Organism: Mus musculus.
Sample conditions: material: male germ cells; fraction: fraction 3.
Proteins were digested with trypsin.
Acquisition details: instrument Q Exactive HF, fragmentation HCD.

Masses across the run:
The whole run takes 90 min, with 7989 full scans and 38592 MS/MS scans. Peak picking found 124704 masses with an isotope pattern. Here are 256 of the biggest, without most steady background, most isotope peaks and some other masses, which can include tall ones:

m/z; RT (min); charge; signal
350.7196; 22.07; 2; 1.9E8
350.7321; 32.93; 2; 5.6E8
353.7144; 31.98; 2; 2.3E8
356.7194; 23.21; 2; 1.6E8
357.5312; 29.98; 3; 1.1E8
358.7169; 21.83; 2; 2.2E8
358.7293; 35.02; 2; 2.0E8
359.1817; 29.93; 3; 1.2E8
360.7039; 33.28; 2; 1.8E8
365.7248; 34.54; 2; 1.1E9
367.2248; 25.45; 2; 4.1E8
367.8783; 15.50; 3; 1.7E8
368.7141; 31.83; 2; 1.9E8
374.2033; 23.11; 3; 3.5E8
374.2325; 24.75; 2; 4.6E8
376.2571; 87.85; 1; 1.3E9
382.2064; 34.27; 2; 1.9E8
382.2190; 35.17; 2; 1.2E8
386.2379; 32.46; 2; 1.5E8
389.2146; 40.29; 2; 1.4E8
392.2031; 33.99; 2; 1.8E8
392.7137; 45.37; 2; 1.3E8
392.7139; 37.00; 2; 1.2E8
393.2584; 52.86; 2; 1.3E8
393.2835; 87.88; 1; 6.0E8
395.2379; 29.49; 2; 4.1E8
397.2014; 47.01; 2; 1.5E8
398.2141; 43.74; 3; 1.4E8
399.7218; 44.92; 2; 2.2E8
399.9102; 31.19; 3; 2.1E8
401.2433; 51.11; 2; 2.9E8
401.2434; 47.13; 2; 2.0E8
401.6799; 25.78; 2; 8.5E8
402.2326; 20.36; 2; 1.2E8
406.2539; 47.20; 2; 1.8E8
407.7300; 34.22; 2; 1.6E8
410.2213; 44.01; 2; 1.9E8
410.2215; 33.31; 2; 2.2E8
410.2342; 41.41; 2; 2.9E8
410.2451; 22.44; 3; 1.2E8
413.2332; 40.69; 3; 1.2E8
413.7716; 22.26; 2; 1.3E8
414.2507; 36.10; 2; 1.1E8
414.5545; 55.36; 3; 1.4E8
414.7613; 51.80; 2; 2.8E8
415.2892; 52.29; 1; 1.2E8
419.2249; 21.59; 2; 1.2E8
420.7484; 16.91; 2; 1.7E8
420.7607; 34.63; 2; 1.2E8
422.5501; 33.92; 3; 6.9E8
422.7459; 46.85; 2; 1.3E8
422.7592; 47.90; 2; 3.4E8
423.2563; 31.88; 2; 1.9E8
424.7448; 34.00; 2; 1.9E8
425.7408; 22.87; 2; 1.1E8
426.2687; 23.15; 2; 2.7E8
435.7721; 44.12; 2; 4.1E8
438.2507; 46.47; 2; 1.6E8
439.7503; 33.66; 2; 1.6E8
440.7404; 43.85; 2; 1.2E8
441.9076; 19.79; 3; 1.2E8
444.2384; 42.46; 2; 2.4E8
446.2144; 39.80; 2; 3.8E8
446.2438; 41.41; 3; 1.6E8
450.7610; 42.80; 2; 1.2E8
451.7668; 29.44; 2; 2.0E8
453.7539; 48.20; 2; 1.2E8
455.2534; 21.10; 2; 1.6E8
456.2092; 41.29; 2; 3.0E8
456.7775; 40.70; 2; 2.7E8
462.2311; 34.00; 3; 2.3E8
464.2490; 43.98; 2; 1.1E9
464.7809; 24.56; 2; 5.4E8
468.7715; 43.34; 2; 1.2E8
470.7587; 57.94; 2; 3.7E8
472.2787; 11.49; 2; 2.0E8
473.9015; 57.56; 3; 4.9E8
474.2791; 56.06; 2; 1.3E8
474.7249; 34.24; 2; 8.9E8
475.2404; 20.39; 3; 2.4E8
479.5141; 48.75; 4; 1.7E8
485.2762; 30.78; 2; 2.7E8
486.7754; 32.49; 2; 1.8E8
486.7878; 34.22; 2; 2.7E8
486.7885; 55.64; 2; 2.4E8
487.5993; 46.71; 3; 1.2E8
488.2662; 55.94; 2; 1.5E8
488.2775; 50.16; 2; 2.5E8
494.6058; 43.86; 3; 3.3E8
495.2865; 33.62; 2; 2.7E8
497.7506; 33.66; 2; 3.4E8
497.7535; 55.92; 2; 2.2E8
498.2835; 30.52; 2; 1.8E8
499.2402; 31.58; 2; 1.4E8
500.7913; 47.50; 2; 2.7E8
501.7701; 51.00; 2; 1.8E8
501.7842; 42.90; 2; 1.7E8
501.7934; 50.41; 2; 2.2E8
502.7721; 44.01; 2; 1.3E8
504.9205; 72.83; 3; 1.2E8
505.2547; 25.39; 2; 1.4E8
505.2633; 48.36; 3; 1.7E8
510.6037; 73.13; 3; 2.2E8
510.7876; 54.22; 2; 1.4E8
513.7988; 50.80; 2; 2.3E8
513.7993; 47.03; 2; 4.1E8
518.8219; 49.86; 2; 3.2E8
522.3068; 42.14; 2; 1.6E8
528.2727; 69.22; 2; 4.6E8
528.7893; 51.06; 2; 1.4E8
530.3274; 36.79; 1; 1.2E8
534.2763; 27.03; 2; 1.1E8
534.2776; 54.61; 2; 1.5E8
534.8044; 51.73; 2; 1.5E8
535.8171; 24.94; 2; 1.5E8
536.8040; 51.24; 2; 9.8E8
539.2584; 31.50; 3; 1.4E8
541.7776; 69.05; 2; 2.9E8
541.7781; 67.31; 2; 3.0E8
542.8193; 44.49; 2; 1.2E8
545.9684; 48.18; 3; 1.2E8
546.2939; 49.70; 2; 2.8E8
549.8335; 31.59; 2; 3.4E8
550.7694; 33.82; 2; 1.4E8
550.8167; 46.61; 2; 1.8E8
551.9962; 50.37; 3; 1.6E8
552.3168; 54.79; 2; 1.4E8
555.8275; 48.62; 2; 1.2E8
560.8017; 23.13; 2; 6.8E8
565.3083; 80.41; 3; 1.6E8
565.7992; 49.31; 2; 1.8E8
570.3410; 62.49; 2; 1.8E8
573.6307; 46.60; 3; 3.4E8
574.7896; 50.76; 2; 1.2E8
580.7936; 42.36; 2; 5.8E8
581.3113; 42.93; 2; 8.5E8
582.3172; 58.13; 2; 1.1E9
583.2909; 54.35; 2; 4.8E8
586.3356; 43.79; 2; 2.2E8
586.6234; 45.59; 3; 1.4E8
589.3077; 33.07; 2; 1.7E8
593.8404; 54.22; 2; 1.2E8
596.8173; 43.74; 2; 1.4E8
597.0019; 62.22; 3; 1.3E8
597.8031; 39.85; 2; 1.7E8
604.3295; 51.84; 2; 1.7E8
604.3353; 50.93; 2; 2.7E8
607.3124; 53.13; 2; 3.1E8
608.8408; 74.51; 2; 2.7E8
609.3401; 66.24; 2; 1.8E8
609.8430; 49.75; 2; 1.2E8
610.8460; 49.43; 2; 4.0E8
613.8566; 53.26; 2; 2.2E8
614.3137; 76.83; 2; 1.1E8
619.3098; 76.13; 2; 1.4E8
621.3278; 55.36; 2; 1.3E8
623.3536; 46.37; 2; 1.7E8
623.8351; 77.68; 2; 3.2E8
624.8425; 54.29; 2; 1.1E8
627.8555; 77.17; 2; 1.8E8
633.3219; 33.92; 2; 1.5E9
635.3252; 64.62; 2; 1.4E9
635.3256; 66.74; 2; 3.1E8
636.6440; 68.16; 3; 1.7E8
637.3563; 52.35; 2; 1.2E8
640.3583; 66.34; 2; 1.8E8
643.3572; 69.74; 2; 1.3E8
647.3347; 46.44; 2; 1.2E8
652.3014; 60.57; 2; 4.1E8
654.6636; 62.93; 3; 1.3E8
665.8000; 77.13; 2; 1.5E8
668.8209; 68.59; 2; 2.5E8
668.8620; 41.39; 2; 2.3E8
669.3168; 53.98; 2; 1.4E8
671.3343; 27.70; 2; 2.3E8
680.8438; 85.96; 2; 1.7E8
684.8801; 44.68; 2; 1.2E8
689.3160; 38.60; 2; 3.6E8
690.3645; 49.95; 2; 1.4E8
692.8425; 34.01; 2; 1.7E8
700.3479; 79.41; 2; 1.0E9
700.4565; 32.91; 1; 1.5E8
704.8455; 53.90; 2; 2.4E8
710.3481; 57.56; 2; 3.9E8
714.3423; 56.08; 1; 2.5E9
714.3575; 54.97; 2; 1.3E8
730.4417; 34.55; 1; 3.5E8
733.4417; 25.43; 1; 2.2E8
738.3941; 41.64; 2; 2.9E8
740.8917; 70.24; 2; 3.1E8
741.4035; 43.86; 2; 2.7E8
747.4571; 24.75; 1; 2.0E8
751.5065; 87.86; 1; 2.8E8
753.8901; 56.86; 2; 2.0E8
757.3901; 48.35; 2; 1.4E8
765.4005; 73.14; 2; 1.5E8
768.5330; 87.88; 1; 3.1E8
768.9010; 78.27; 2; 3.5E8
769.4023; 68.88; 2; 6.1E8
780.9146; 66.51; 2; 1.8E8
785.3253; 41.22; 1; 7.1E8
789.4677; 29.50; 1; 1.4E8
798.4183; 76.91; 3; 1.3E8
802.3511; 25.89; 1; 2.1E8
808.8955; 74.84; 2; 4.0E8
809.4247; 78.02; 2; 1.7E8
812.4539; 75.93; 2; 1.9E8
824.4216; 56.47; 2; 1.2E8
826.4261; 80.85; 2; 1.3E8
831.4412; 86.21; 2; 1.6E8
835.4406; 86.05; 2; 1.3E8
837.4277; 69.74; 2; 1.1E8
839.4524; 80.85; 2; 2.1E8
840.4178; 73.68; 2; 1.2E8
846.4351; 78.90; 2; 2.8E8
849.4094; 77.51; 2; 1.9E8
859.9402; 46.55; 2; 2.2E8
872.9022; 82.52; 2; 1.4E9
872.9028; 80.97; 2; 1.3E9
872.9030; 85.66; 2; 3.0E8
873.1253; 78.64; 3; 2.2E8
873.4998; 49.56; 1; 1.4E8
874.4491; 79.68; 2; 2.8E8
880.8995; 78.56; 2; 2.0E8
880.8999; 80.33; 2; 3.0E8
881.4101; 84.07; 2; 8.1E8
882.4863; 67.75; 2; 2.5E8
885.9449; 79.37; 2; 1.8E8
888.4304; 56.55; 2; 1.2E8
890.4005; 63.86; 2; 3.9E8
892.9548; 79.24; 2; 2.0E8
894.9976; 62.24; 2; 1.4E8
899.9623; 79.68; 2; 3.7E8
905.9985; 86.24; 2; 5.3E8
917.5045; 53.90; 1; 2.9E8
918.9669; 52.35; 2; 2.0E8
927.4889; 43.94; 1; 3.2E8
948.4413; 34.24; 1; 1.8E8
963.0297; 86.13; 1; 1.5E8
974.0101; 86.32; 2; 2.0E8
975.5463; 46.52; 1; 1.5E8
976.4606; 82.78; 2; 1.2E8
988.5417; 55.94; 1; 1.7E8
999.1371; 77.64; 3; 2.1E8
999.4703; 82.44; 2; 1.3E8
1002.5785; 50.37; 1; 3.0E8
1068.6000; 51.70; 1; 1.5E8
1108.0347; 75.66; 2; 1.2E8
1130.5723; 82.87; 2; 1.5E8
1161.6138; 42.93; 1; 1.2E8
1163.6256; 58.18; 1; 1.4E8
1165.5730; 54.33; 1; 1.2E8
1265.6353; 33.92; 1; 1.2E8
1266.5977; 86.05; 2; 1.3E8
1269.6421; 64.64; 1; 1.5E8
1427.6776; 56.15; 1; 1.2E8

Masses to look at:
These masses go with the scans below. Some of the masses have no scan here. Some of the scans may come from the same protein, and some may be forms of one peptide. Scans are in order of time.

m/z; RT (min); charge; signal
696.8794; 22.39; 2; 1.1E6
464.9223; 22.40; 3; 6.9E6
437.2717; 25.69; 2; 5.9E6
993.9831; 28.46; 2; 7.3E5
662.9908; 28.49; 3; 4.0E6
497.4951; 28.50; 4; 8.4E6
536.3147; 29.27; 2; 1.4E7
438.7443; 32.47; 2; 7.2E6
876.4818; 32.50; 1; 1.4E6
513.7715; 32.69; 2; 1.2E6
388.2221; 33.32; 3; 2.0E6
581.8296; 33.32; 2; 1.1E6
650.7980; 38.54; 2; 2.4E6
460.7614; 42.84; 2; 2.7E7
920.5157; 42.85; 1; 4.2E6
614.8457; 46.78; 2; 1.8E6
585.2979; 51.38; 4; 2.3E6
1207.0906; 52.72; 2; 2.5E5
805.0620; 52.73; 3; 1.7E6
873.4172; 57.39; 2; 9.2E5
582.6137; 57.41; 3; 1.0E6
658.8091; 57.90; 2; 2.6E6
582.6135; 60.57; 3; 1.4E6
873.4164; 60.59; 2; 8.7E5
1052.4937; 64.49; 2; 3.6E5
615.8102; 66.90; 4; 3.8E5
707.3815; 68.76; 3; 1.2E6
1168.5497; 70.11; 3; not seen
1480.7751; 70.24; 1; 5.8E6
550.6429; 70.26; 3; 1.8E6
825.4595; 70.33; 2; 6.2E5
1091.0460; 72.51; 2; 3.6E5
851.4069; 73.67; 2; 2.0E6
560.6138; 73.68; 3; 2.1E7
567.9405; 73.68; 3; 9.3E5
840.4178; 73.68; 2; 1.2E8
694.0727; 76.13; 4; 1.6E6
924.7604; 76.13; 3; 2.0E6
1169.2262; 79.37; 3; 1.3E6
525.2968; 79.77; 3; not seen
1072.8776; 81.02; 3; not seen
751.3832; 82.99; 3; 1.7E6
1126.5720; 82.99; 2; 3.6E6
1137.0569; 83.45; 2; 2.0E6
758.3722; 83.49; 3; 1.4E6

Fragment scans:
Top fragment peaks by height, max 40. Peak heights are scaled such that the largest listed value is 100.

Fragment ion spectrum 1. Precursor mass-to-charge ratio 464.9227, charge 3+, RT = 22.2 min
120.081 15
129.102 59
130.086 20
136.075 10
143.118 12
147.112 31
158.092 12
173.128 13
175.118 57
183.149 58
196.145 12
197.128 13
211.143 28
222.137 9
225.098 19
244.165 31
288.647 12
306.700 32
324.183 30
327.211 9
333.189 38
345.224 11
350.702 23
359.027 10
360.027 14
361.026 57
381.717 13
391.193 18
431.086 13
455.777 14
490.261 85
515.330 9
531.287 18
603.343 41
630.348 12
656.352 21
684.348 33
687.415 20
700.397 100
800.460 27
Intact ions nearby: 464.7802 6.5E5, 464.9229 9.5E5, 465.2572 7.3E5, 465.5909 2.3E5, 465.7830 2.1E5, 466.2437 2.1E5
Interpreted peaks:
175.118 → y1+ +R
391.193 → y3+ +SE
490.261 → y4+ +V
603.343 → y5+ +I
700.397 → y6+ +P
350.702 → y6++
225.098 → b2+ +HS
158.092 → y1-NH3+
288.647 → b6-H2O++
Call: HSKPGSVPIVSER 99%

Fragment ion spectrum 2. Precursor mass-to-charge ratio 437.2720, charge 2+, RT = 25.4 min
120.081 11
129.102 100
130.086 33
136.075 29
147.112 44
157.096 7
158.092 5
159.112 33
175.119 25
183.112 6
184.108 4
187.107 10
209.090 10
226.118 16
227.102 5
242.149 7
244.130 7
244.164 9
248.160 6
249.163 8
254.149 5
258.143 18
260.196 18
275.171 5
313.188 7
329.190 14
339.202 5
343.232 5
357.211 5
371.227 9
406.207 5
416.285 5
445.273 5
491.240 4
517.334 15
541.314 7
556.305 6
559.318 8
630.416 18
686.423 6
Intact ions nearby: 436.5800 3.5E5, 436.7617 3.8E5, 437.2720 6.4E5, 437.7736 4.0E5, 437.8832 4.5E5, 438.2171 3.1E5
Interpreted peaks:
147.112 → y1+ +K
260.196 → y2+ +I
416.285 → y4+ +GV
517.334 → y5+ +T
630.416 → y6+ +I
244.130 → b2+ +DK
357.211 → b3+ +I
258.143 → b5++ +TG
129.102 → y1-H2O+
130.086 → y1-NH3+
226.118 → b2-H2O+
227.102 → b2-NH3+
339.202 → b3-H2O+
343.232 → int KIT
371.227 → int ITGV
Call: DKITGVIK 90%

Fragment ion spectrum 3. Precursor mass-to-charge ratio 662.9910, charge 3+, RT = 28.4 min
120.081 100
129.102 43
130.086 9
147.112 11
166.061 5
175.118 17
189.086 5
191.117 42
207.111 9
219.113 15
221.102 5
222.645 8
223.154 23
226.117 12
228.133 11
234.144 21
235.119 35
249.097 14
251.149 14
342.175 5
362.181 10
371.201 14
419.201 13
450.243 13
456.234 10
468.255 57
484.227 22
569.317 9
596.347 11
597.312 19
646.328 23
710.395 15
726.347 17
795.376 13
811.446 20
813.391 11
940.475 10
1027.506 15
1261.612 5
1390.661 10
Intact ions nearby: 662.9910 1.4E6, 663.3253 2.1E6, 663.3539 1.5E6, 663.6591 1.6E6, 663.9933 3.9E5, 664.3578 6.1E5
Interpreted peaks:
147.112 → y1+ +K
234.144 → y2+ +S
371.201 → y3+ +H
468.255 → y4+ +P
596.347 → y5+ +K
710.395 → y6+ +N
811.446 → y7+ +T
940.475 → y8+ +E
1027.506 → y9+ +S
1261.612 → y11+ +SF
1390.661 → y12+ +E
219.113 → b2+ +AF
484.227 → b4+ +QH
597.312 → b5+ +I
726.347 → b6+ +E
813.391 → b7+ +S
129.102 → y1-H2O+
130.086 → y1-NH3+
450.243 → y4-H2O+
226.117 → y4-NH3++
795.376 → b7-H2O+
191.117 → a2+
456.234 → a4+
569.317 → a5+
223.154 → int HI-CO
235.119 → int PH
251.149 → int HI
120.081 → immonium F
Call: AFQHIESFSETNKPHSK 99%

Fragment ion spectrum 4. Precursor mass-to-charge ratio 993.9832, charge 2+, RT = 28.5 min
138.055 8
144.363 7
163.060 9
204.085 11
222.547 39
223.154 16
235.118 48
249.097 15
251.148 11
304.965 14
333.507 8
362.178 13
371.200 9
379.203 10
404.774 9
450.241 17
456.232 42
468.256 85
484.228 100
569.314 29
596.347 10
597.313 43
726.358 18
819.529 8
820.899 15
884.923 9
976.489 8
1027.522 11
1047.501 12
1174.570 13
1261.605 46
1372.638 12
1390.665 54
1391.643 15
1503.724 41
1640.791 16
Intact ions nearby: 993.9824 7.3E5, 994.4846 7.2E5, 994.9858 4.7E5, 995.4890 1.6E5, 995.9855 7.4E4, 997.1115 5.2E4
The same neutral mass as scan 3, in a different charge state and at about the same time. Recurring here: that scan's b5+, b6+, y3+, y4+, y5+, y9+, y11+ and y12+.
Interpreted peaks:
371.200 → y3+ +HSK
468.256 → y4+ +P
596.347 → y5+ +K
1027.522 → y9+
1174.570 → y10+ +F
1261.605 → y11+ +S
1390.665 → y12+ +E
1503.724 → y13+ +I
1640.791 → y14+ +H
820.899 → y14++
884.923 → y15++ +Q
484.228 → b4+
597.313 → b5+ +I
726.358 → b6+ +E
1047.501 → b9+ +SFS
1391.643 → b12+ +ETN
450.241 → y4-H2O+
1372.638 → y12-H2O+
456.232 → a4+
569.314 → a5+
223.154 → int HI-CO
235.118 → int PH
251.148 → int HI
Call: AFQHIESFSETNKPHSK 99%

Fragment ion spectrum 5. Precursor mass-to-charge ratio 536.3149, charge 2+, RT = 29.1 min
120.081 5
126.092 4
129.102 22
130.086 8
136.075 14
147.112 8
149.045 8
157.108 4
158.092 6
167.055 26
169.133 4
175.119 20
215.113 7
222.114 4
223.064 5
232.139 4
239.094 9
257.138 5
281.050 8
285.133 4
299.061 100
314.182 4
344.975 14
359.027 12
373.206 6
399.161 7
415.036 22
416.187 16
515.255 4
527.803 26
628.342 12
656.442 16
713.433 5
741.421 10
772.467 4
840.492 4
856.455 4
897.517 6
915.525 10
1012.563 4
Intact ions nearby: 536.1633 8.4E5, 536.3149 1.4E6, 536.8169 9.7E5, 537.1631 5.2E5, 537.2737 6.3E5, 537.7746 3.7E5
Interpreted peaks:
175.119 → y1+ +R
232.139 → y2+ +G
656.442 → y6+
915.525 → y9+ +GSD
416.187 → b4+
515.255 → b5+ +V
628.342 → b6+ +I
741.421 → b7+ +I
840.492 → b8+ +V
897.517 → b9+ +G
157.108 → y1-H2O+
158.092 → y1-NH3+
215.113 → y2-NH3+
314.182 → y3-NH3+
399.161 → b4-NH3+
713.433 → a7+
527.803 → prec-NH3++
Call: RGSDVIIVGR 99%

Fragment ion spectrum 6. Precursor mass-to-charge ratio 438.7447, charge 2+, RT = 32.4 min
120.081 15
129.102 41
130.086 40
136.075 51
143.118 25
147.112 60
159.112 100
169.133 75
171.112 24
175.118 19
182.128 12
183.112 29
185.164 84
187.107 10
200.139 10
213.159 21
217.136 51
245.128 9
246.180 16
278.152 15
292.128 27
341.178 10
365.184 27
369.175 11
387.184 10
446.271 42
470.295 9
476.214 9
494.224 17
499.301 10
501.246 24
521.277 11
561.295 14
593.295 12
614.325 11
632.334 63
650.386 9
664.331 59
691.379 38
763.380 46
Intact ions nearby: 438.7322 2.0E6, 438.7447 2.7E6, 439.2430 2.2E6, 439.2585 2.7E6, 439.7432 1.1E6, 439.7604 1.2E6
Interpreted peaks:
147.112 → y1+ +K
278.152 → y2+ +M
365.184 → y3+ +S
494.224 → y4+ +E
593.295 → y5+ +V
664.331 → y6+ +A
213.159 → b2+ +LV
129.102 → y1-H2O+
130.086 → y1-NH3+
476.214 → y4-H2O+
185.164 → a2+
387.184 → int AVES
Call: LVAVESMK 99%

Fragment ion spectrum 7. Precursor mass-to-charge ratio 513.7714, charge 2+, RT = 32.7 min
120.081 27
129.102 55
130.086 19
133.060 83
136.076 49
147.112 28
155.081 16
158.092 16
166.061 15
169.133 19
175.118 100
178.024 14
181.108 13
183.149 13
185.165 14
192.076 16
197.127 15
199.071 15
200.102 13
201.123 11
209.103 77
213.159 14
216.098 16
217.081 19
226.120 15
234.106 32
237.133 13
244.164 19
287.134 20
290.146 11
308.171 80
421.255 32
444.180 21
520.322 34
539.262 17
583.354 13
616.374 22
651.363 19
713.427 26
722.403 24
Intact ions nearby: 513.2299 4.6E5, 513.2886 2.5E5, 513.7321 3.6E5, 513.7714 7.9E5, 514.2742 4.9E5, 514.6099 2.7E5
Interpreted peaks:
133.060 → y1+ +N
234.106 → y2+ +T
209.103 → b2+ +AH
308.171 → b3+ +V
421.255 → b4+ +I
520.322 → b5+ +V
651.363 → b6+ +M
722.403 → b7+ +A
216.098 → y2-H2O+
217.081 → y2-NH3+
287.134 → y3-H2O+
181.108 → a2+
185.165 → int VI-CO
213.159 → int VI
237.133 → int HV
Call: AHVIVMAATN 99%

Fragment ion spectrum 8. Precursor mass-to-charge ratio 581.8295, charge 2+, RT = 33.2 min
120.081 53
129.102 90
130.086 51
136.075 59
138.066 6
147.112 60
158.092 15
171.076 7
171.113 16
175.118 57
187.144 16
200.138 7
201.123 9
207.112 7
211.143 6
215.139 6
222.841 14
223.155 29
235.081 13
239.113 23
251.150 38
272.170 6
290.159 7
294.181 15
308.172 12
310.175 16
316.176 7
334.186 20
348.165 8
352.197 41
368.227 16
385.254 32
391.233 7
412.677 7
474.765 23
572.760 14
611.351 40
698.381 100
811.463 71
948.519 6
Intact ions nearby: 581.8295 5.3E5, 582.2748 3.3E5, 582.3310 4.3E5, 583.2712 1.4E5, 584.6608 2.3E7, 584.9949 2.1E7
Interpreted peaks:
175.118 → y1+ +R
385.254 → y3+ +PL
611.351 → y5+ +PE
698.381 → y6+ +S
811.463 → y7+ +L
948.519 → y8+ +H
474.765 → y8++
215.139 → b2+ +LT
352.197 → b3+ +H
158.092 → y1-NH3+
368.227 → y3-NH3+
334.186 → b3-H2O+
187.144 → a2+
201.123 → int LS
211.143 → int PL
223.155 → int HL-CO
239.113 → int TH
251.150 → int HL
Call: LTHLSPEPLR 99%

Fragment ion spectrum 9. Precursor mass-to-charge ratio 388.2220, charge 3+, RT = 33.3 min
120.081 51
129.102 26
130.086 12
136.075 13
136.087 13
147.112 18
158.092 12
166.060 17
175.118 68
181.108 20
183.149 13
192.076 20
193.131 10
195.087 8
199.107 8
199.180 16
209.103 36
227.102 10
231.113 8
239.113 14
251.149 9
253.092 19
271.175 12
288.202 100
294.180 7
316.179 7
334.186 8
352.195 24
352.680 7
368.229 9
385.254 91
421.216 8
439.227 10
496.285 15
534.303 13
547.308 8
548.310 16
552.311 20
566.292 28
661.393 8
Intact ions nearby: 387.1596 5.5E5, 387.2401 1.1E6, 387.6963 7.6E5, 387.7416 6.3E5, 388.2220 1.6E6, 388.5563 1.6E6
The same neutral mass as scan 8, at another charge and at about the same time. The peaks in common include that scan's b3+, y1+ and y3+.
Interpreted peaks:
175.118 → y1+ +R
288.202 → y2+ +L
385.254 → y3+ +P
193.131 → y3++
352.195 → b3+ +LTH
552.311 → b5+ +LS
158.092 → y1-NH3+
271.175 → y2-NH3+
368.229 → y3-NH3+
496.285 → y4-H2O+
334.186 → b3-H2O+
534.303 → b5-H2O+
316.179 → b6-H2O++
199.107 → int PE-CO
227.102 → int PE
239.113 → int TH
251.149 → int HL
439.227 → int THLS
Call: LTHLSPEPLR 99%

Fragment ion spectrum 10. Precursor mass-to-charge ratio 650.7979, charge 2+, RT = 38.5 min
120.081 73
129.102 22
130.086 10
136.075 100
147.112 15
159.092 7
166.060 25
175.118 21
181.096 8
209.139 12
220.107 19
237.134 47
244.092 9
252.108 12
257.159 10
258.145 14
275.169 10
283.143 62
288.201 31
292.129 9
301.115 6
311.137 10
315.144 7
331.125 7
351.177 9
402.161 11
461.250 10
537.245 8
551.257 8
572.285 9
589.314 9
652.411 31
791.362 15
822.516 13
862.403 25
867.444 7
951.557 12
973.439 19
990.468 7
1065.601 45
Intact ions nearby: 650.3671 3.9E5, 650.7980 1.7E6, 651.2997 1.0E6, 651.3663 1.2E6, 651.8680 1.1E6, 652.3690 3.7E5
Interpreted peaks:
147.112 → y1+ +K
275.169 → y2+ +Q
461.250 → y3+ +W
589.314 → y4+ +Q
791.362 → y6+ +SD
862.403 → y7+ +A
990.468 → y8+ +Q
311.137 → b2+ +FY
129.102 → y1-H2O+
130.086 → y1-NH3+
257.159 → y2-H2O+
258.145 → y2-NH3+
572.285 → y4-NH3+
973.439 → y8-NH3+
283.143 → a2+
244.092 → int DQ
292.129 → int YQ
315.144 → int QW
331.125 → int SDQ
402.161 → int QASD
120.081 → immonium F
136.075 → immonium Y
159.092 → immonium W
Call: FYQASDQWQK 99%

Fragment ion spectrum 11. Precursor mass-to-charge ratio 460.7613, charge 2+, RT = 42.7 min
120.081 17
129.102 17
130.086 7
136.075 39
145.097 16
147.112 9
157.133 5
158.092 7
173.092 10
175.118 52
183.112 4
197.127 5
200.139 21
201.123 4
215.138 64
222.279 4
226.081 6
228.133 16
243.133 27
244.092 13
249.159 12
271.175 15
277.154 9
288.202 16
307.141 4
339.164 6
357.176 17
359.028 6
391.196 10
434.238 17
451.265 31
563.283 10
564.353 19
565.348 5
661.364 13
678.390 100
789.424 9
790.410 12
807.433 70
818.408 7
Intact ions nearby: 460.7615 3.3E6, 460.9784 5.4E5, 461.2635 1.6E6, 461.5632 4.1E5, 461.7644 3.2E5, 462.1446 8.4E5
Interpreted peaks:
175.118 → y1+ +R
288.202 → y2+ +L
451.265 → y3+ +Y
564.353 → y4+ +I
678.390 → y5+ +N
807.433 → y6+ +E
243.133 → b2+ +IE
357.176 → b3+ +N
158.092 → y1-NH3+
271.175 → y2-NH3+
434.238 → y3-NH3+
661.364 → y5-NH3+
789.424 → y6-H2O+
790.410 → y6-NH3+
339.164 → b3-H2O+
215.138 → a2+
200.139 → int NI-CO
226.081 → int EN-H2O
228.133 → int NI
244.092 → int EN
249.159 → int IY-CO
277.154 → int IY
391.196 → int NIY
136.075 → immonium Y
Call: IENIYLR 95%

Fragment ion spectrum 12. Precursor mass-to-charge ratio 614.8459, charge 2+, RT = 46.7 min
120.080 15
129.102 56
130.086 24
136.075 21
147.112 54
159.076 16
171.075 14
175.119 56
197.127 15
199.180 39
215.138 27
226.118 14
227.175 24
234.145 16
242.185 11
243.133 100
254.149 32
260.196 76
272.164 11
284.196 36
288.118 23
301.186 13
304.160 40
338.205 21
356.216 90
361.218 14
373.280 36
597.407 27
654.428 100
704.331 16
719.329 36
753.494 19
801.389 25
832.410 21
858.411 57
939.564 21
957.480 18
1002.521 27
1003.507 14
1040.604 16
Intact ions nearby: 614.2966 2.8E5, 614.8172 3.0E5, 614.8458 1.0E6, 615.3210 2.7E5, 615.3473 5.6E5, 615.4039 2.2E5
Interpreted peaks:
175.119 → y1+ +R
304.160 → y2+ +E
719.329 → y6+
832.410 → y7+ +L
1002.521 → y9+ +GL
227.175 → b2+ +IL
284.196 → b3+ +G
199.180 → a2+
Call: ILGLLGKDDER 99%
Apparently also in the isolation window: ASIVGPPMDSVR/2 at m/z 614.82, with b2+ 159.076, y3+ 361.218, y7+ 801.389, y8+ 858.411, y9+ 957.480

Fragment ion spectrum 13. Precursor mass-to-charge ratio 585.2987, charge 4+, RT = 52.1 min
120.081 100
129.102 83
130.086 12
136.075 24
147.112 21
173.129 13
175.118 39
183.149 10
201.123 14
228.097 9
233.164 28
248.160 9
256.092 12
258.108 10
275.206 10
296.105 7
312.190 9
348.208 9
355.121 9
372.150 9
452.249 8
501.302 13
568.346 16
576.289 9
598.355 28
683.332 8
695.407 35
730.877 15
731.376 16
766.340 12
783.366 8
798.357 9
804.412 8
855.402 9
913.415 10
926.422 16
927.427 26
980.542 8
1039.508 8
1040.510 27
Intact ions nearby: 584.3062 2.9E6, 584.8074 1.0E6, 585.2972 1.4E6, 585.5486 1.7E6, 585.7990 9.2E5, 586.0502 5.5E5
Interpreted peaks:
147.112 → y1+ +K
275.206 → y2+ +K
501.302 → y4+ +PE
598.355 → y5+ +P
695.407 → y6+ +P
348.208 → y6++
980.542 → y9+ +N(deam)GL
730.877 → y14++
804.412 → y15++ +F
1039.508 → y19++
731.376 → b6+
129.102 → y1-H2O+
130.086 → y1-NH3+
233.164 → a2+
258.108 → int QE
372.150 → int QEN
452.249 → int PPEK
120.081 → immonium F
Call: FIQENVFSAANHN(deam)GLPPPEKK 85%

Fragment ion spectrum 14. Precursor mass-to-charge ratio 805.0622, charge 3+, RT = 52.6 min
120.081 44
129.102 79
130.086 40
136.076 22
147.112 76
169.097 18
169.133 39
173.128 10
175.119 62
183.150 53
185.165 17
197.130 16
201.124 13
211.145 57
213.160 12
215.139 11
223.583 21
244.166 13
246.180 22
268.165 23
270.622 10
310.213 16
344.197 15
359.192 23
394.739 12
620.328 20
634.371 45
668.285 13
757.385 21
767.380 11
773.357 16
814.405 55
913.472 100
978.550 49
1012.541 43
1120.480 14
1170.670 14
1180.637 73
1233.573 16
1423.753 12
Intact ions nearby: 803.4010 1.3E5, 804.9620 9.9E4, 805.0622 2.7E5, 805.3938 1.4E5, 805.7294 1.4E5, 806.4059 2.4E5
Interpreted peaks:
147.112 → y1+ +K
246.180 → y2+ +V
620.328 → y6+
757.385 → y7+ +H
814.405 → y8+ +G
913.472 → y9+ +V
1012.541 → y10+ +V
1180.637 → y12+ +PA
211.145 → b2+ +LP
310.213 → b3+ +V
1233.573 → b12+
129.102 → y1-H2O+
130.086 → y1-NH3+
183.150 → a2+
169.097 → int PA
169.133 → int PV-CO
197.130 → int PV
268.165 → int PAV
344.197 → int PVF
120.081 → immonium F
Call: LPVFGTAGC(cam)SENPAVVGHSGTEVK 90%

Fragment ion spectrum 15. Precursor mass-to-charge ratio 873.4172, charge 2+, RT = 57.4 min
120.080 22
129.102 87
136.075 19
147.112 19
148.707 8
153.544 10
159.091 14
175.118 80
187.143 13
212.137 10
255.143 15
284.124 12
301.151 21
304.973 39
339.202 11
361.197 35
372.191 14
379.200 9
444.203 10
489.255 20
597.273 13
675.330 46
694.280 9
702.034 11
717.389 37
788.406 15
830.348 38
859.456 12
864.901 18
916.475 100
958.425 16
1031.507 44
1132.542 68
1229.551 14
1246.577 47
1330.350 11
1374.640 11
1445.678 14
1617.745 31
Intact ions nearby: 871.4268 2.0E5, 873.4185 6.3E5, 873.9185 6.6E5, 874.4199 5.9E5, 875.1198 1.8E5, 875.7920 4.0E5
Interpreted peaks:
175.118 → y1+ +R
361.197 → y2+ +W
489.255 → y3+ +Q
675.330 → y4+ +W
788.406 → y5+ +I
859.456 → y6+ +A
916.475 → y7+ +G
1031.507 → y8+ +D
1132.542 → y9+ +T
1246.577 → y10+ +N
1374.640 → y11+ +Q
1445.678 → y12+ +A
1617.745 → y14+ +GN(deam)
301.151 → b3+ +KGN(deam)
372.191 → b4+ +A
830.348 → b8+
444.203 → b9++ +G
958.425 → b10+ +A
1229.551 → y10-NH3+
284.124 → b3-NH3+
597.273 → b6-NH3+
864.901 → prec-NH3++
159.091 → immonium W
Call: KGN(deam)AQNTDGAIWQWR 95%

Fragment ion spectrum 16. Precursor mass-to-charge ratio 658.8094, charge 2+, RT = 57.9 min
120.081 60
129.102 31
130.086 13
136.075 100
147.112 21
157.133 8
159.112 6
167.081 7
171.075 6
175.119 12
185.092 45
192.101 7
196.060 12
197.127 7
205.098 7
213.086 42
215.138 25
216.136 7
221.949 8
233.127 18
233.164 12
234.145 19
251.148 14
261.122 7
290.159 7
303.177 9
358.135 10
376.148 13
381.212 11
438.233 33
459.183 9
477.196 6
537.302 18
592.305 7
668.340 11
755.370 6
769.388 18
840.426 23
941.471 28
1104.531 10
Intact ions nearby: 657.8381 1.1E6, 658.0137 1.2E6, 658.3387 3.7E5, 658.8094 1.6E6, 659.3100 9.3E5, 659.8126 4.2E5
Interpreted peaks:
147.112 → y1+ +K
234.145 → y2+ +S
381.212 → y3+ +F
438.233 → y4+ +G
537.302 → y5+ +V
668.340 → y6+ +M
769.388 → y7+ +T
840.426 → y8+ +A
941.471 → y9+ +T
1104.531 → y10+ +Y
213.086 → b2+ +DP
376.148 → b3+ +Y
477.196 → b4+ +T
129.102 → y1-H2O+
130.086 → y1-NH3+
216.136 → y2-H2O+
358.135 → b3-H2O+
459.183 → b4-H2O+
185.092 → a2+
205.098 → int GF
233.127 → int PY-CO
261.122 → int PY
120.081 → immonium F
136.075 → immonium Y
Call: DPYTATMVGFSK 99%

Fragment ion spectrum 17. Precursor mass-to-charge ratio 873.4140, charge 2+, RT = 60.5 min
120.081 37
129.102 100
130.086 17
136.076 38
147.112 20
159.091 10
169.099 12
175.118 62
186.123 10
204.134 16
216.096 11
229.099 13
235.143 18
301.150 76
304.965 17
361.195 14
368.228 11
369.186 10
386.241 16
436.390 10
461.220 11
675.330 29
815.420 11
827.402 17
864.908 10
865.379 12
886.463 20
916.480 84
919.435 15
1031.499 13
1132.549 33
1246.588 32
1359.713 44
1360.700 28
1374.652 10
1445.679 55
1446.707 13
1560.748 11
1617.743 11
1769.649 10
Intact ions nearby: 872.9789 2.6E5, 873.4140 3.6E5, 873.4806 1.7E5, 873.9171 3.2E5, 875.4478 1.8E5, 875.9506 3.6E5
Same precursor as scan 15, but 3 min later. Recurring here: that scan's y4+, y7+, y8+, y9+, y10+, y11+, y12+ and y14+.
Interpreted peaks:
175.118 → y1+ +R
361.195 → y2+ +W
675.330 → y4+ +WQ
916.480 → y7+ +GAI
1031.499 → y8+ +D
1132.549 → y9+ +T
1246.588 → y10+ +N
1374.652 → y11+ +Q
1445.679 → y12+ +A
1617.743 → y14+ +GN(deam)
186.123 → b2+ +KG
301.150 → b3+ +N(deam)
169.099 → b2-NH3+
864.908 → prec-NH3++
216.096 → int NT
159.091 → immonium W
Call: KGN(deam)AQNTDGAIWQWR 99%

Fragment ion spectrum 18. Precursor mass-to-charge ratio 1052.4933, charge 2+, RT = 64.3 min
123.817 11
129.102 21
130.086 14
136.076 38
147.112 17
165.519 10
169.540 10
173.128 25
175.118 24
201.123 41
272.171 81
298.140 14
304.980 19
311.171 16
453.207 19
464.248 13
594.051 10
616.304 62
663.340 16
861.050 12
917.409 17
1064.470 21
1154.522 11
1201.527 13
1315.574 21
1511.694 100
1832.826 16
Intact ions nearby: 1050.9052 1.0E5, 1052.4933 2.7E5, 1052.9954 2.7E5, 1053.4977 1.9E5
Interpreted peaks:
175.118 → y1+ +R
272.171 → y2+ +P
616.304 → y5+ +QSE
917.409 → y7+ +WD
1064.470 → y8+ +F
1201.527 → y9+ +H
1315.574 → y10+ +N
1511.694 → y12+ +PV
201.123 → b2+ +SL
1832.826 → b16+
311.171 → b4-H2O+
173.128 → a2+
136.076 → immonium Y
Call: SLAGYTPVNHFWDQSEPR 99%

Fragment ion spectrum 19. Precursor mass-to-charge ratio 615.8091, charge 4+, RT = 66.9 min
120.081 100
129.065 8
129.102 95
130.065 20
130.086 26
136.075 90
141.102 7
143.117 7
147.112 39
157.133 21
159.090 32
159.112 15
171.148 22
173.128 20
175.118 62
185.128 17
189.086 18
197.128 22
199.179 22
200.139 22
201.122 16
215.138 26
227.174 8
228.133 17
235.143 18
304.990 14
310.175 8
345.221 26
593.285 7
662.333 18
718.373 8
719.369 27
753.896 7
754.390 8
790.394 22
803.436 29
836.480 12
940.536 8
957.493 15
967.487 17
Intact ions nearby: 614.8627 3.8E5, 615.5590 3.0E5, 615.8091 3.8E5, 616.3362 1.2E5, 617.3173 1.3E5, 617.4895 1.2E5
Interpreted peaks:
175.118 → y1+ +R
345.221 → y3+ +GI
719.369 → y7+
790.394 → y8+ +A
185.128 → b2+ +AL
197.128 → b4-NH3++
157.133 → a2+
Call: ALKPPC(cam)DLSMQSVEIAGTTDGIR picked at isotope +1 60%

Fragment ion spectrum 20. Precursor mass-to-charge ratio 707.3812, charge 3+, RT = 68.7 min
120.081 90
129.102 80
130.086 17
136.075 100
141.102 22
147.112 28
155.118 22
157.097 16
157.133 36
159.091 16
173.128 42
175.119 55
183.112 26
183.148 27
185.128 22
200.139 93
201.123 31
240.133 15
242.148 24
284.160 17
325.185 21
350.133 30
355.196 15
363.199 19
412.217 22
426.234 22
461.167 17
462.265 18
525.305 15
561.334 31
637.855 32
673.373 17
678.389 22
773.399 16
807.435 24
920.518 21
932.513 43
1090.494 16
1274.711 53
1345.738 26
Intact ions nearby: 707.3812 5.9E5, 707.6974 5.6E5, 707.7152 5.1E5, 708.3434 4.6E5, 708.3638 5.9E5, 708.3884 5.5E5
Relative to scan 11, the neutral mass is about 1199.61 Da heavier. Recurring here: scan 11's y1+, y5+ and y6+.
Interpreted peaks:
175.119 → y1+ +R
678.389 → y5+
807.435 → y6+ +E
920.518 → y7+ +I
1274.711 → y10+ +PEK
637.855 → y10++
1345.738 → y11+ +A
673.373 → y11++
185.128 → b2+ +LA
157.133 → a2+
350.133 → int GEY
355.196 → int PEK
426.234 → int APEK
136.075 → immonium Y
Call: LAQGEYIAPEKIENIYLR 90%

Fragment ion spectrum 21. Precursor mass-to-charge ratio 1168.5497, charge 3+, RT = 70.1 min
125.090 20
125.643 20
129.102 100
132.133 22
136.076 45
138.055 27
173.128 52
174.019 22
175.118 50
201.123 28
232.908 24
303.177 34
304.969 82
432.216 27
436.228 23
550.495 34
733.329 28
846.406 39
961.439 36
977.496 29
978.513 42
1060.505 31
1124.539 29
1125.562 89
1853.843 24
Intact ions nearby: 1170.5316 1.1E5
Interpreted peaks:
175.118 → y1+ +R
303.177 → y2+ +Q
432.216 → y3+ +E
733.329 → y5+ +WD
846.406 → y6+ +I
961.439 → y7+ +D
1060.505 → y8+ +V
201.123 → b2+ +TV
173.128 → a2+
136.076 → immonium Y
Call: TVYTGIDHHWKDPVFATC(cam)GQQVDIWDEQR picked at isotope +2 90%

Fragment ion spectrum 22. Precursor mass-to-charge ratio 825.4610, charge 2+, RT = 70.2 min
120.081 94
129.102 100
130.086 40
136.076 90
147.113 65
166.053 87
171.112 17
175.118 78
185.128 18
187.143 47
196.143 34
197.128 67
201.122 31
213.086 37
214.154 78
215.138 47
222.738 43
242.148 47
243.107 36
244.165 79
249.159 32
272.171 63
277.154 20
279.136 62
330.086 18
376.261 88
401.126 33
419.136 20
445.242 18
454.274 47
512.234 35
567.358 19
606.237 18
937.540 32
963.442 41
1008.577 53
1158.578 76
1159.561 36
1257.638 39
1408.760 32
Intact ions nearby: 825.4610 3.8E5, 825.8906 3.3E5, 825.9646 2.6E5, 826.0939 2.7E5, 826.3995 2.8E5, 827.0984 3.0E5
Interpreted peaks:
147.113 → y1+ +K
454.274 → y4+ +HAV
567.358 → y5+ +L
937.540 → y8+ +ELQ
1008.577 → y9+ +A
1408.760 → y13+
242.148 → b2+ +QL
129.102 → y1-H2O+
130.086 → y1-NH3+
512.234 → b5-NH3+
214.154 → a2+
Call: QLADTLAELQLHAVK 90%

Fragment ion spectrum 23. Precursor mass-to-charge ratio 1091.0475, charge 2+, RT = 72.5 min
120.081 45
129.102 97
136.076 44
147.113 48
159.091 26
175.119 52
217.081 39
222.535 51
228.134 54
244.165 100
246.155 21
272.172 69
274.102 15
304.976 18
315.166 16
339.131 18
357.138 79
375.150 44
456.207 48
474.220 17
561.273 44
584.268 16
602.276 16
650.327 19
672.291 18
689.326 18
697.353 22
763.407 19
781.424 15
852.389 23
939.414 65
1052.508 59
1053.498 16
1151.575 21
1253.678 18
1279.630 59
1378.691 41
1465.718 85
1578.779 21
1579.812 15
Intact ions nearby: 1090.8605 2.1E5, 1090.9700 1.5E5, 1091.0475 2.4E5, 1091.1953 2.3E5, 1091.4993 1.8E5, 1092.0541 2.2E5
Interpreted peaks:
147.113 → y1+ +K
244.165 → y2+ +P
561.273 → y5+ +GME
689.326 → y6+ +Q
852.389 → y7+ +Y
939.414 → y8+ +S
1052.508 → y9+ +I
1151.575 → y10+ +V
1279.630 → y11+ +Q
1378.691 → y12+ +V
1465.718 → y13+ +S
217.081 → b2+ +TD
274.102 → b3+ +G
375.150 → b4+ +T
474.220 → b5+ +V
602.276 → b6+ +Q
129.102 → y1-H2O+
357.138 → b4-H2O+
456.207 → b5-H2O+
584.268 → b6-H2O+
697.353 → b7-H2O+
228.134 → int VQ
315.166 → int SVQ
136.076 → immonium Y
Call: TDGTVQLSVQVISYQGMEPK picked at isotope +1 99%

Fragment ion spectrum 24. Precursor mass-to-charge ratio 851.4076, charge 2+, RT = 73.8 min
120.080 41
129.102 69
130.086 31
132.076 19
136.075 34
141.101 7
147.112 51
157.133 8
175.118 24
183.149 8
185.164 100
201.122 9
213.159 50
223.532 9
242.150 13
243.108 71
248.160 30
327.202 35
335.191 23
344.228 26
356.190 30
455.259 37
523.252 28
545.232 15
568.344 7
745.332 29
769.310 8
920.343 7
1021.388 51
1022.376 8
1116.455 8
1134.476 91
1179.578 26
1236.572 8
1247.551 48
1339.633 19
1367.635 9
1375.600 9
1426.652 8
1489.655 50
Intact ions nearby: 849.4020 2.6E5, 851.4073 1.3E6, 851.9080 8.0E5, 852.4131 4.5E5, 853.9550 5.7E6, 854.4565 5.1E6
Interpreted peaks:
147.112 → y1+ +K
248.160 → y2+ +T
335.191 → y3+ +S
523.252 → y5+ +GM
769.310 → y7+ +MD
920.343 → y8+ +E(na)
1021.388 → y9+ +T
1134.476 → y10+ +L
1247.551 → y11+ +I
1375.600 → y12+ +Q
1489.655 → y13+ +N
745.332 → y13++
213.159 → b2+ +VI
327.202 → b3+ +N
455.259 → b4+ +Q
568.344 → b5+ +I
1179.578 → b10+
1236.572 → b11+ +G
1367.635 → b12+ +M
129.102 → y1-H2O+
130.086 → y1-NH3+
1116.455 → y10-H2O+
185.164 → a2+
1339.633 → a12+
242.150 → int QI
243.108 → int NQ
356.190 → int INQ
Call: VINQILTEMDGMSTK, carrying a sodium ion in place of a proton (+21.982 Da) at an undetermined site 90%

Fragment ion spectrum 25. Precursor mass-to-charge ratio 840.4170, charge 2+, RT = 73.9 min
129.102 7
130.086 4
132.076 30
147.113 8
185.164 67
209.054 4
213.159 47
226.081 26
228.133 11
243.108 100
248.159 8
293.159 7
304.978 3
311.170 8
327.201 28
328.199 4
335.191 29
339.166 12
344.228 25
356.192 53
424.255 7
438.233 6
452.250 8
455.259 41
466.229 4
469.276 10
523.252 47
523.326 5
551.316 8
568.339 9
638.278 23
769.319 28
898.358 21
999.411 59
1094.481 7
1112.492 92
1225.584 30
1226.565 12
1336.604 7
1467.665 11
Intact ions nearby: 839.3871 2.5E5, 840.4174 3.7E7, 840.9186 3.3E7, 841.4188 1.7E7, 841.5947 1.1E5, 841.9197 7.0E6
Relative to scan 24, the neutral mass is about 21.98 Da lighter. The peaks in common include scan 24's b3+, b4+, b5+, y1+, y2+, y3+, y5+ and y7+. Shifted by that mass: that scan's y8+ to 898.358, y9+ to 999.411, y10+ to 1112.492, y11+ to 1225.584, y13+ to 1467.665.
Interpreted peaks:
147.113 → y1+ +K
248.159 → y2+ +T
335.191 → y3+ +S
466.229 → y4+ +M
523.252 → y5+ +G
638.278 → y6+ +D
769.319 → y7+ +M
898.358 → y8+ +E
999.411 → y9+ +T
1112.492 → y10+ +L
1225.584 → y11+ +I
1467.665 → y13+ +NQ
213.159 → b2+ +VI
327.201 → b3+ +N
455.259 → b4+ +Q
568.339 → b5+ +I
129.102 → y1-H2O+
130.086 → y1-NH3+
1094.481 → y10-H2O+
1336.604 → y12-NH3+
438.233 → b4-NH3+
551.316 → b5-NH3+
185.164 → a2+
228.133 → int IN
243.108 → int NQ
356.192 → int INQ
469.276 → int INQI
Call: VINQILTEMDGMSTK 99%

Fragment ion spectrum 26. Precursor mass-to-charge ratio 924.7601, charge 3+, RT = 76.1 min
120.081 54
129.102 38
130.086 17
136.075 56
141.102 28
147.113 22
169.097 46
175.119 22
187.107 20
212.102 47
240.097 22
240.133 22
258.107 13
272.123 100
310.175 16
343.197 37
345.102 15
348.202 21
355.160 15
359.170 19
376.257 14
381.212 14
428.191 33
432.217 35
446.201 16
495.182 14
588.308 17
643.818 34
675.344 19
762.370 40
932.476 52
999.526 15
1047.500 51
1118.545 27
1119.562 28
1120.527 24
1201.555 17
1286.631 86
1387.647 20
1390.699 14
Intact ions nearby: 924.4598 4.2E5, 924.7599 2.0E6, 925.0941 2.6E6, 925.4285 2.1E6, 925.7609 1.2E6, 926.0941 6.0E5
Interpreted peaks:
147.113 → y1+ +K
310.175 → y2+ +Y
381.212 → y3+ +A
1201.555 → y19++
272.123 → b3+ +VGD
130.086 → y1-NH3+
932.476 → b9-H2O+
129.102 → a2+
120.081 → immonium F
136.075 → immonium Y
Call: VGDVYGFLVEHHVQMEEYQMAYK 60%; alternatively EQESGFSYPNFSIPAANGLSSGVGGGGGK picked at isotope +1 20%

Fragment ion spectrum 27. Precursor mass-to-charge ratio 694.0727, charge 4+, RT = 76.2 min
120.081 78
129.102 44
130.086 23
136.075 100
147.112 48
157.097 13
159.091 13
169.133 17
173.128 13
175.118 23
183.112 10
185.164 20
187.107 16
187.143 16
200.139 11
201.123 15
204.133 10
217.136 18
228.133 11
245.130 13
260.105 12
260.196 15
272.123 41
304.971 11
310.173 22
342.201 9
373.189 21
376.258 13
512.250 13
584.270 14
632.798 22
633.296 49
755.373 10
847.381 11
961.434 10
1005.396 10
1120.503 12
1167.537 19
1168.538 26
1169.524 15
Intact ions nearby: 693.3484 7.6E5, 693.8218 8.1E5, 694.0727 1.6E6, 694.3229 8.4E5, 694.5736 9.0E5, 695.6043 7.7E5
Interpreted peaks:
147.112 → y1+ +K
310.173 → y2+ +Y
512.250 → y4+ +MA
847.381 → y13++
961.434 → y15++ +VE
157.097 → b2+ +VG
272.123 → b3+ +D
130.086 → y1-NH3+
129.102 → a2+
200.139 → int VQ-CO
228.133 → int VQ
260.105 → int QM
342.201 → int LVE
120.081 → immonium F
136.075 → immonium Y
Call: VGDVYGFLVEHHVQMEEYQMAYK picked at isotope +1 90%

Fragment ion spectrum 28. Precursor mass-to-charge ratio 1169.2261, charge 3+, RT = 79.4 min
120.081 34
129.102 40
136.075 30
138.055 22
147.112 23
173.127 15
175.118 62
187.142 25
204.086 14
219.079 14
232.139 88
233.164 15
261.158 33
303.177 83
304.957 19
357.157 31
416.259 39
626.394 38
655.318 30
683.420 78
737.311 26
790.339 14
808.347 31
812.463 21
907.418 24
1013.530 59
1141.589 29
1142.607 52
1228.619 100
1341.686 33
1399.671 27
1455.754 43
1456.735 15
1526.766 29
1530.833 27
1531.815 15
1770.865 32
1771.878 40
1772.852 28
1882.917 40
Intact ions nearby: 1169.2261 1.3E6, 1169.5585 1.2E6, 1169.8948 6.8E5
Interpreted peaks:
175.118 → y1+ +R
232.139 → y2+ +G
303.177 → y3+ +A
416.259 → y4+ +L
626.394 → y6+ +PL
683.420 → y7+ +G
812.463 → y8+ +E
1013.530 → y10+ +SN
1141.589 → y11+ +Q
1228.619 → y12+ +S
1341.686 → y13+ +L
1455.754 → y14+ +N
1526.766 → y15+ +A
1882.917 → y18+ +PMQ
219.079 → b2+ +SM
737.311 → b6+
808.347 → b7+ +A
907.418 → b8+ +V
790.339 → b7-H2O+
233.164 → int FL-CO
261.158 → int FL
357.157 → int PMQ
655.318 → int PMQANL
120.081 → immonium F
Call: SMEEFLAVQGSSQDLPMQANLSQSNEGPLLAGR picked at isotope +1 98%

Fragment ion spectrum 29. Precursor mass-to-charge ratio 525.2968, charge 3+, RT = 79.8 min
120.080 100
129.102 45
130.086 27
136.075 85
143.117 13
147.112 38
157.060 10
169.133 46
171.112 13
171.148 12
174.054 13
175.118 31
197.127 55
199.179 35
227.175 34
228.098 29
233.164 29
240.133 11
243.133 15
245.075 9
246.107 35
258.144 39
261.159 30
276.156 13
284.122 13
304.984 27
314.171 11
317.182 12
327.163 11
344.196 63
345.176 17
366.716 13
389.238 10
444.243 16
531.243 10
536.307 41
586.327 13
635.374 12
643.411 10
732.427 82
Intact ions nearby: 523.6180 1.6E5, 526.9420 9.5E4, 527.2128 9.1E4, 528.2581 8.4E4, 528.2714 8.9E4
Interpreted peaks:
147.112 → y1+ +K
276.156 → y2+ +E
389.238 → y3+ +L
536.307 → y4+ +F
635.374 → y5+ +V
732.427 → y6+ +P
366.716 → y6++
246.107 → b3+ +SSA
345.176 → b4+ +V
444.243 → b5+ +V
129.102 → y1-H2O+
130.086 → y1-NH3+
258.144 → y2-H2O+
157.060 → b2-H2O+
228.098 → b3-H2O+
327.163 → b4-H2O+
317.182 → a4+
143.117 → int AV-CO
169.133 → int PV-CO
171.112 → int AV
197.127 → int PV
233.164 → int FL-CO
243.133 → int LE
261.159 → int FL
314.171 → int VVD
344.196 → int PVF
120.080 → immonium F
Call: SSAVVVDAIPVFLEK 99%

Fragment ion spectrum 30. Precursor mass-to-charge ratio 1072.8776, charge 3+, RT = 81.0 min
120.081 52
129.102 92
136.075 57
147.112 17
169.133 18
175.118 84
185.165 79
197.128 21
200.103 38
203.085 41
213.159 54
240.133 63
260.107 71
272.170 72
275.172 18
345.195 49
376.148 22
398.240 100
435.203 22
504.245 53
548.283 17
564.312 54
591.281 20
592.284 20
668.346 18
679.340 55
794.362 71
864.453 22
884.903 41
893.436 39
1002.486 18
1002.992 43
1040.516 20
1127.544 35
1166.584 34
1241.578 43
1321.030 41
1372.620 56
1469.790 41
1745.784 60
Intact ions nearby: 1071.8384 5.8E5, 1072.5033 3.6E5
Interpreted peaks:
147.112 → y1+ +K
275.172 → y3+ +AG
435.203 → y4+ +C(cam)
548.283 → y5+ +L
1002.486 → y18++
213.159 → b2+ +VL
129.102 → y1-H2O+
185.165 → a2+
1002.992 → y18++ iso1
Call: VLEKDAEVIVDWRPLDDALDSSSILC(cam)AGK picked at isotope +2 60%

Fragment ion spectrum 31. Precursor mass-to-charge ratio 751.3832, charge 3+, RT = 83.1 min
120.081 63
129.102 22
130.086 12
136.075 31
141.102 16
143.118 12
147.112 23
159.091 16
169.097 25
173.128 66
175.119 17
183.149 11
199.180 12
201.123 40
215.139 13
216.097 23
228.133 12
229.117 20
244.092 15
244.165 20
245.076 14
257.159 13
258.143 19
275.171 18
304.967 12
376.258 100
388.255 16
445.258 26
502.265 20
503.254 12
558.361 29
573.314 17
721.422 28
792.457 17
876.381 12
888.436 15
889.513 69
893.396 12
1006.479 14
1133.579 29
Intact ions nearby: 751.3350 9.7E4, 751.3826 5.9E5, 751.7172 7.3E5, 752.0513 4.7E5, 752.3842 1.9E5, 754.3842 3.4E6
Interpreted peaks:
147.112 → y1+ +K
275.171 → y2+ +Q
388.255 → y3+ +I
558.361 → y5+ +GL
721.422 → y6+ +Y
792.457 → y7+ +A
889.513 → y8+ +P
445.258 → y8++
1133.579 → y10+ +DE
201.123 → b2+ +SL
893.396 → b8+
1006.479 → b9+ +L
129.102 → y1-H2O+
130.086 → y1-NH3+
257.159 → y2-H2O+
258.143 → y2-NH3+
173.128 → a2+
141.102 → int PA-CO
169.097 → int PA
216.097 → int SQ
228.133 → int NL
229.117 → int LD
244.092 → int EN
245.076 → int DE
502.265 → int PAYGL
120.081 → immonium F
136.075 → immonium Y
Call: SLSQSFENLLDEPAYGLIQK 99%

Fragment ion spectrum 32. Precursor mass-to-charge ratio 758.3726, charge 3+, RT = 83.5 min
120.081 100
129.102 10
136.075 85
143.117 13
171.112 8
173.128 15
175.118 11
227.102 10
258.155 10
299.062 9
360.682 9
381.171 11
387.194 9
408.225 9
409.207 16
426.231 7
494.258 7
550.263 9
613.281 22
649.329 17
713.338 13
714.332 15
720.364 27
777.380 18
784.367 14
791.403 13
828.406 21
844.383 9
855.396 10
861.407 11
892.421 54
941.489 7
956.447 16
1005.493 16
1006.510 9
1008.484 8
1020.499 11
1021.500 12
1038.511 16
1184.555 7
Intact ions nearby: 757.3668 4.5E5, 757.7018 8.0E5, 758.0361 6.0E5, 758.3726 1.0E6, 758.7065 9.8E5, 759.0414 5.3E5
Interpreted peaks:
494.258 → y4+
720.364 → y6+ +PE
360.682 → y6++
777.380 → y7+ +G
892.421 → y8+ +N(deam)
1005.493 → y9+ +I
171.112 → b2+ +AV
714.332 → b8+
861.407 → b9+ +F
1008.484 → b10+ +F
129.102 → y1-H2O+
828.406 → y8-CH4SO+
941.489 → y9-CH4SO+
844.383 → b9-NH3+
143.117 → a2+
227.102 → int PE
408.225 → int FFL
120.081 → immonium F
Call: AVANETGAFFFLIN(deam)GPEIM(ox)SK 90%

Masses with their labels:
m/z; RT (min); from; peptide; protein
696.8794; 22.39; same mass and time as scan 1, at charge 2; HSKPGSVPIVSER; Dcaf13
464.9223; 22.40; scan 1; HSKPGSVPIVSER; Dcaf13
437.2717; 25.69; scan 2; DKITGVIK; -
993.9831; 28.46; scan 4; AFQHIESFSETNKPHSK; Trip12
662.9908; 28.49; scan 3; AFQHIESFSETNKPHSK; Trip12
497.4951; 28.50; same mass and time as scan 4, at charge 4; AFQHIESFSETNKPHSK; Trip12
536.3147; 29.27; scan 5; RGSDVIIVGR; Umps
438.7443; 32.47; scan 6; LVAVESMK; Tbc1d15
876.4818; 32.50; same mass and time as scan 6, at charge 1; LVAVESMK; Tbc1d15
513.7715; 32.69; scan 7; AHVIVMAATN; Vcp
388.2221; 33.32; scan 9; LTHLSPEPLR; Pramel1
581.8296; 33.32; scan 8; LTHLSPEPLR; Pramel1
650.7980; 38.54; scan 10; FYQASDQWQK; Ift140
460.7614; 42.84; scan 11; IENIYLR; Acsl1 (or a close relative)
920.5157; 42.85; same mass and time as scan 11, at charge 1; IENIYLR; Acsl1 (or a close relative)
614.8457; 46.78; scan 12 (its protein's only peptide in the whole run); ILGLLGKDDER; Ap4e1 (rests on one peptide)
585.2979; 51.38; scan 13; FIQENVFSAANHN(deam)GLPPPEKK; Umps
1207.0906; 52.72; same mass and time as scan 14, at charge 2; LPVFGTAGC(cam)SENPAVVGHSGTEVK; Pramel1
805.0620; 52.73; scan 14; LPVFGTAGC(cam)SENPAVVGHSGTEVK; Pramel1
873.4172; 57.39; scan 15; KGN(deam)AQNTDGAIWQWR; Trip12
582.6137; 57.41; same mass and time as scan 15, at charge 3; KGN(deam)AQNTDGAIWQWR; Trip12
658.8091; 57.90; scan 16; DPYTATMVGFSK; Tbc1d15
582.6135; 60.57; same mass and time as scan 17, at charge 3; KGN(deam)AQNTDGAIWQWR; Trip12
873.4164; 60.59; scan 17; KGN(deam)AQNTDGAIWQWR; Trip12
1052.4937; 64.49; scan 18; SLAGYTPVNHFWDQSEPR; Ift140
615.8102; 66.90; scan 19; ALKPPC(cam)DLSMQSVEIAGTTDGIR picked at isotope +1 (uncertain); Acsl1, if the peptide is right
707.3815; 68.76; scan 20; LAQGEYIAPEKIENIYLR; Acsl1
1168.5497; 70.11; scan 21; TVYTGIDHHWKDPVFATC(cam)GQQVDIWDEQR picked at isotope +2; Dcaf13
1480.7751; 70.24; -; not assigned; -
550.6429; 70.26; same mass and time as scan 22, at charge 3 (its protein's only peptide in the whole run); QLADTLAELQLHAVK; Tax1bp1 (rests on one peptide)
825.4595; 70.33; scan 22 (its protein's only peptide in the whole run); QLADTLAELQLHAVK; Tax1bp1 (rests on one peptide)
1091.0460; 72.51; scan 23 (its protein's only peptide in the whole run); TDGTVQLSVQVISYQGMEPK picked at isotope +1; Gabpa (rests on one peptide)
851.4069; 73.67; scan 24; VINQILTEMDGMSTK with a sodium ion in place of a proton (+21.982 Da) (unlocalised); Vcp
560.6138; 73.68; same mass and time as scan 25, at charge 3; VINQILTEMDGMSTK; Vcp
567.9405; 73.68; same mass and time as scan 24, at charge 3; VINQILTEMDGMSTK plus a sodium ion in place of a proton (+21.982 Da), site not determined; Vcp
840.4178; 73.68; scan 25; VINQILTEMDGMSTK; Vcp
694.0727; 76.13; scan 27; VGDVYGFLVEHHVQMEEYQMAYK picked at isotope +1; Ift140
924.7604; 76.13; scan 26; VGDVYGFLVEHHVQMEEYQMAYK (uncertain); Ift140, if the peptide is right
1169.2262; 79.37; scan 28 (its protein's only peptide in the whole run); SMEEFLAVQGSSQDLPMQANLSQSNEGPLLAGR picked at isotope +1; Aak1 (rests on one peptide)
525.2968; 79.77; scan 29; SSAVVVDAIPVFLEK; Trip12
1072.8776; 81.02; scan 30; VLEKDAEVIVDWRPLDDALDSSSILC(cam)AGK picked at isotope +2 (uncertain); Tbc1d15, if the peptide is right
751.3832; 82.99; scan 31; SLSQSFENLLDEPAYGLIQK; Tbc1d15
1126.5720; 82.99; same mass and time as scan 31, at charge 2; SLSQSFENLLDEPAYGLIQK; Tbc1d15
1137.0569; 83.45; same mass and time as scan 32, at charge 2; AVANETGAFFFLIN(deam)GPEIM(ox)SK; Vcp
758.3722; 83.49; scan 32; AVANETGAFFFLIN(deam)GPEIM(ox)SK; Vcp

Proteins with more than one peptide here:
- Scans 1 and 21: 2 peptides of DDB1- and CUL4-associated factor 13 (Dcaf13, Q6PAC3). These scans cover residues 157-185 and 424-436 of its 445 residues.
- Scans 3, 4, 15, 17 and 29: 3 peptides of E3 ubiquitin-protein ligase TRIP12 (Trip12, G5E870). These scans cover residues 94-110, 521-535 and 758-772 of its 2025 residues.
- Scans 5 and 13: 2 peptides of Uridine 5'-monophosphate synthase (Umps, P13439). These scans cover residues 200-220 and 442-451 of its 481 residues.
- Scans 6, 16 and 31: 3 peptides of TBC1 domain family member 15 (Tbc1d15, Q9CXF4). These scans cover residues 201-220, 224-235 and 315-322 of its 671 residues. Scan 30 may belong here too.
- Scans 7, 24, 25 and 32: 3 peptides of Transitional endoplasmic reticulum ATPase (Vcp, Q01853). These scans cover residues 257-277, 339-348 and 600-614 of its 806 residues.
- Scans 8, 9 and 14: 2 peptides of Preferentially expressed antigen in melanoma-like protein 1 (Pramel1, Q99MW3). These scans cover residues 118-141 and 330-339 of its 458 residues.
- Scans 10, 18 and 27: 3 peptides of Intraflagellar transport protein 140 homolog (Ift140, E9PY46). These scans cover residues 642-659, 879-888 and 1376-1398 of its 1464 residues. Scan 26 may belong here too.
- Scans 11 and 20: 2 peptides of Long-chain-fatty-acid--CoA ligase 1 (Acsl1, P41216). These scans cover residues 563-580 of its 699 residues. 1 of the peptides could also come from a close relative. Scan 19 may belong here too.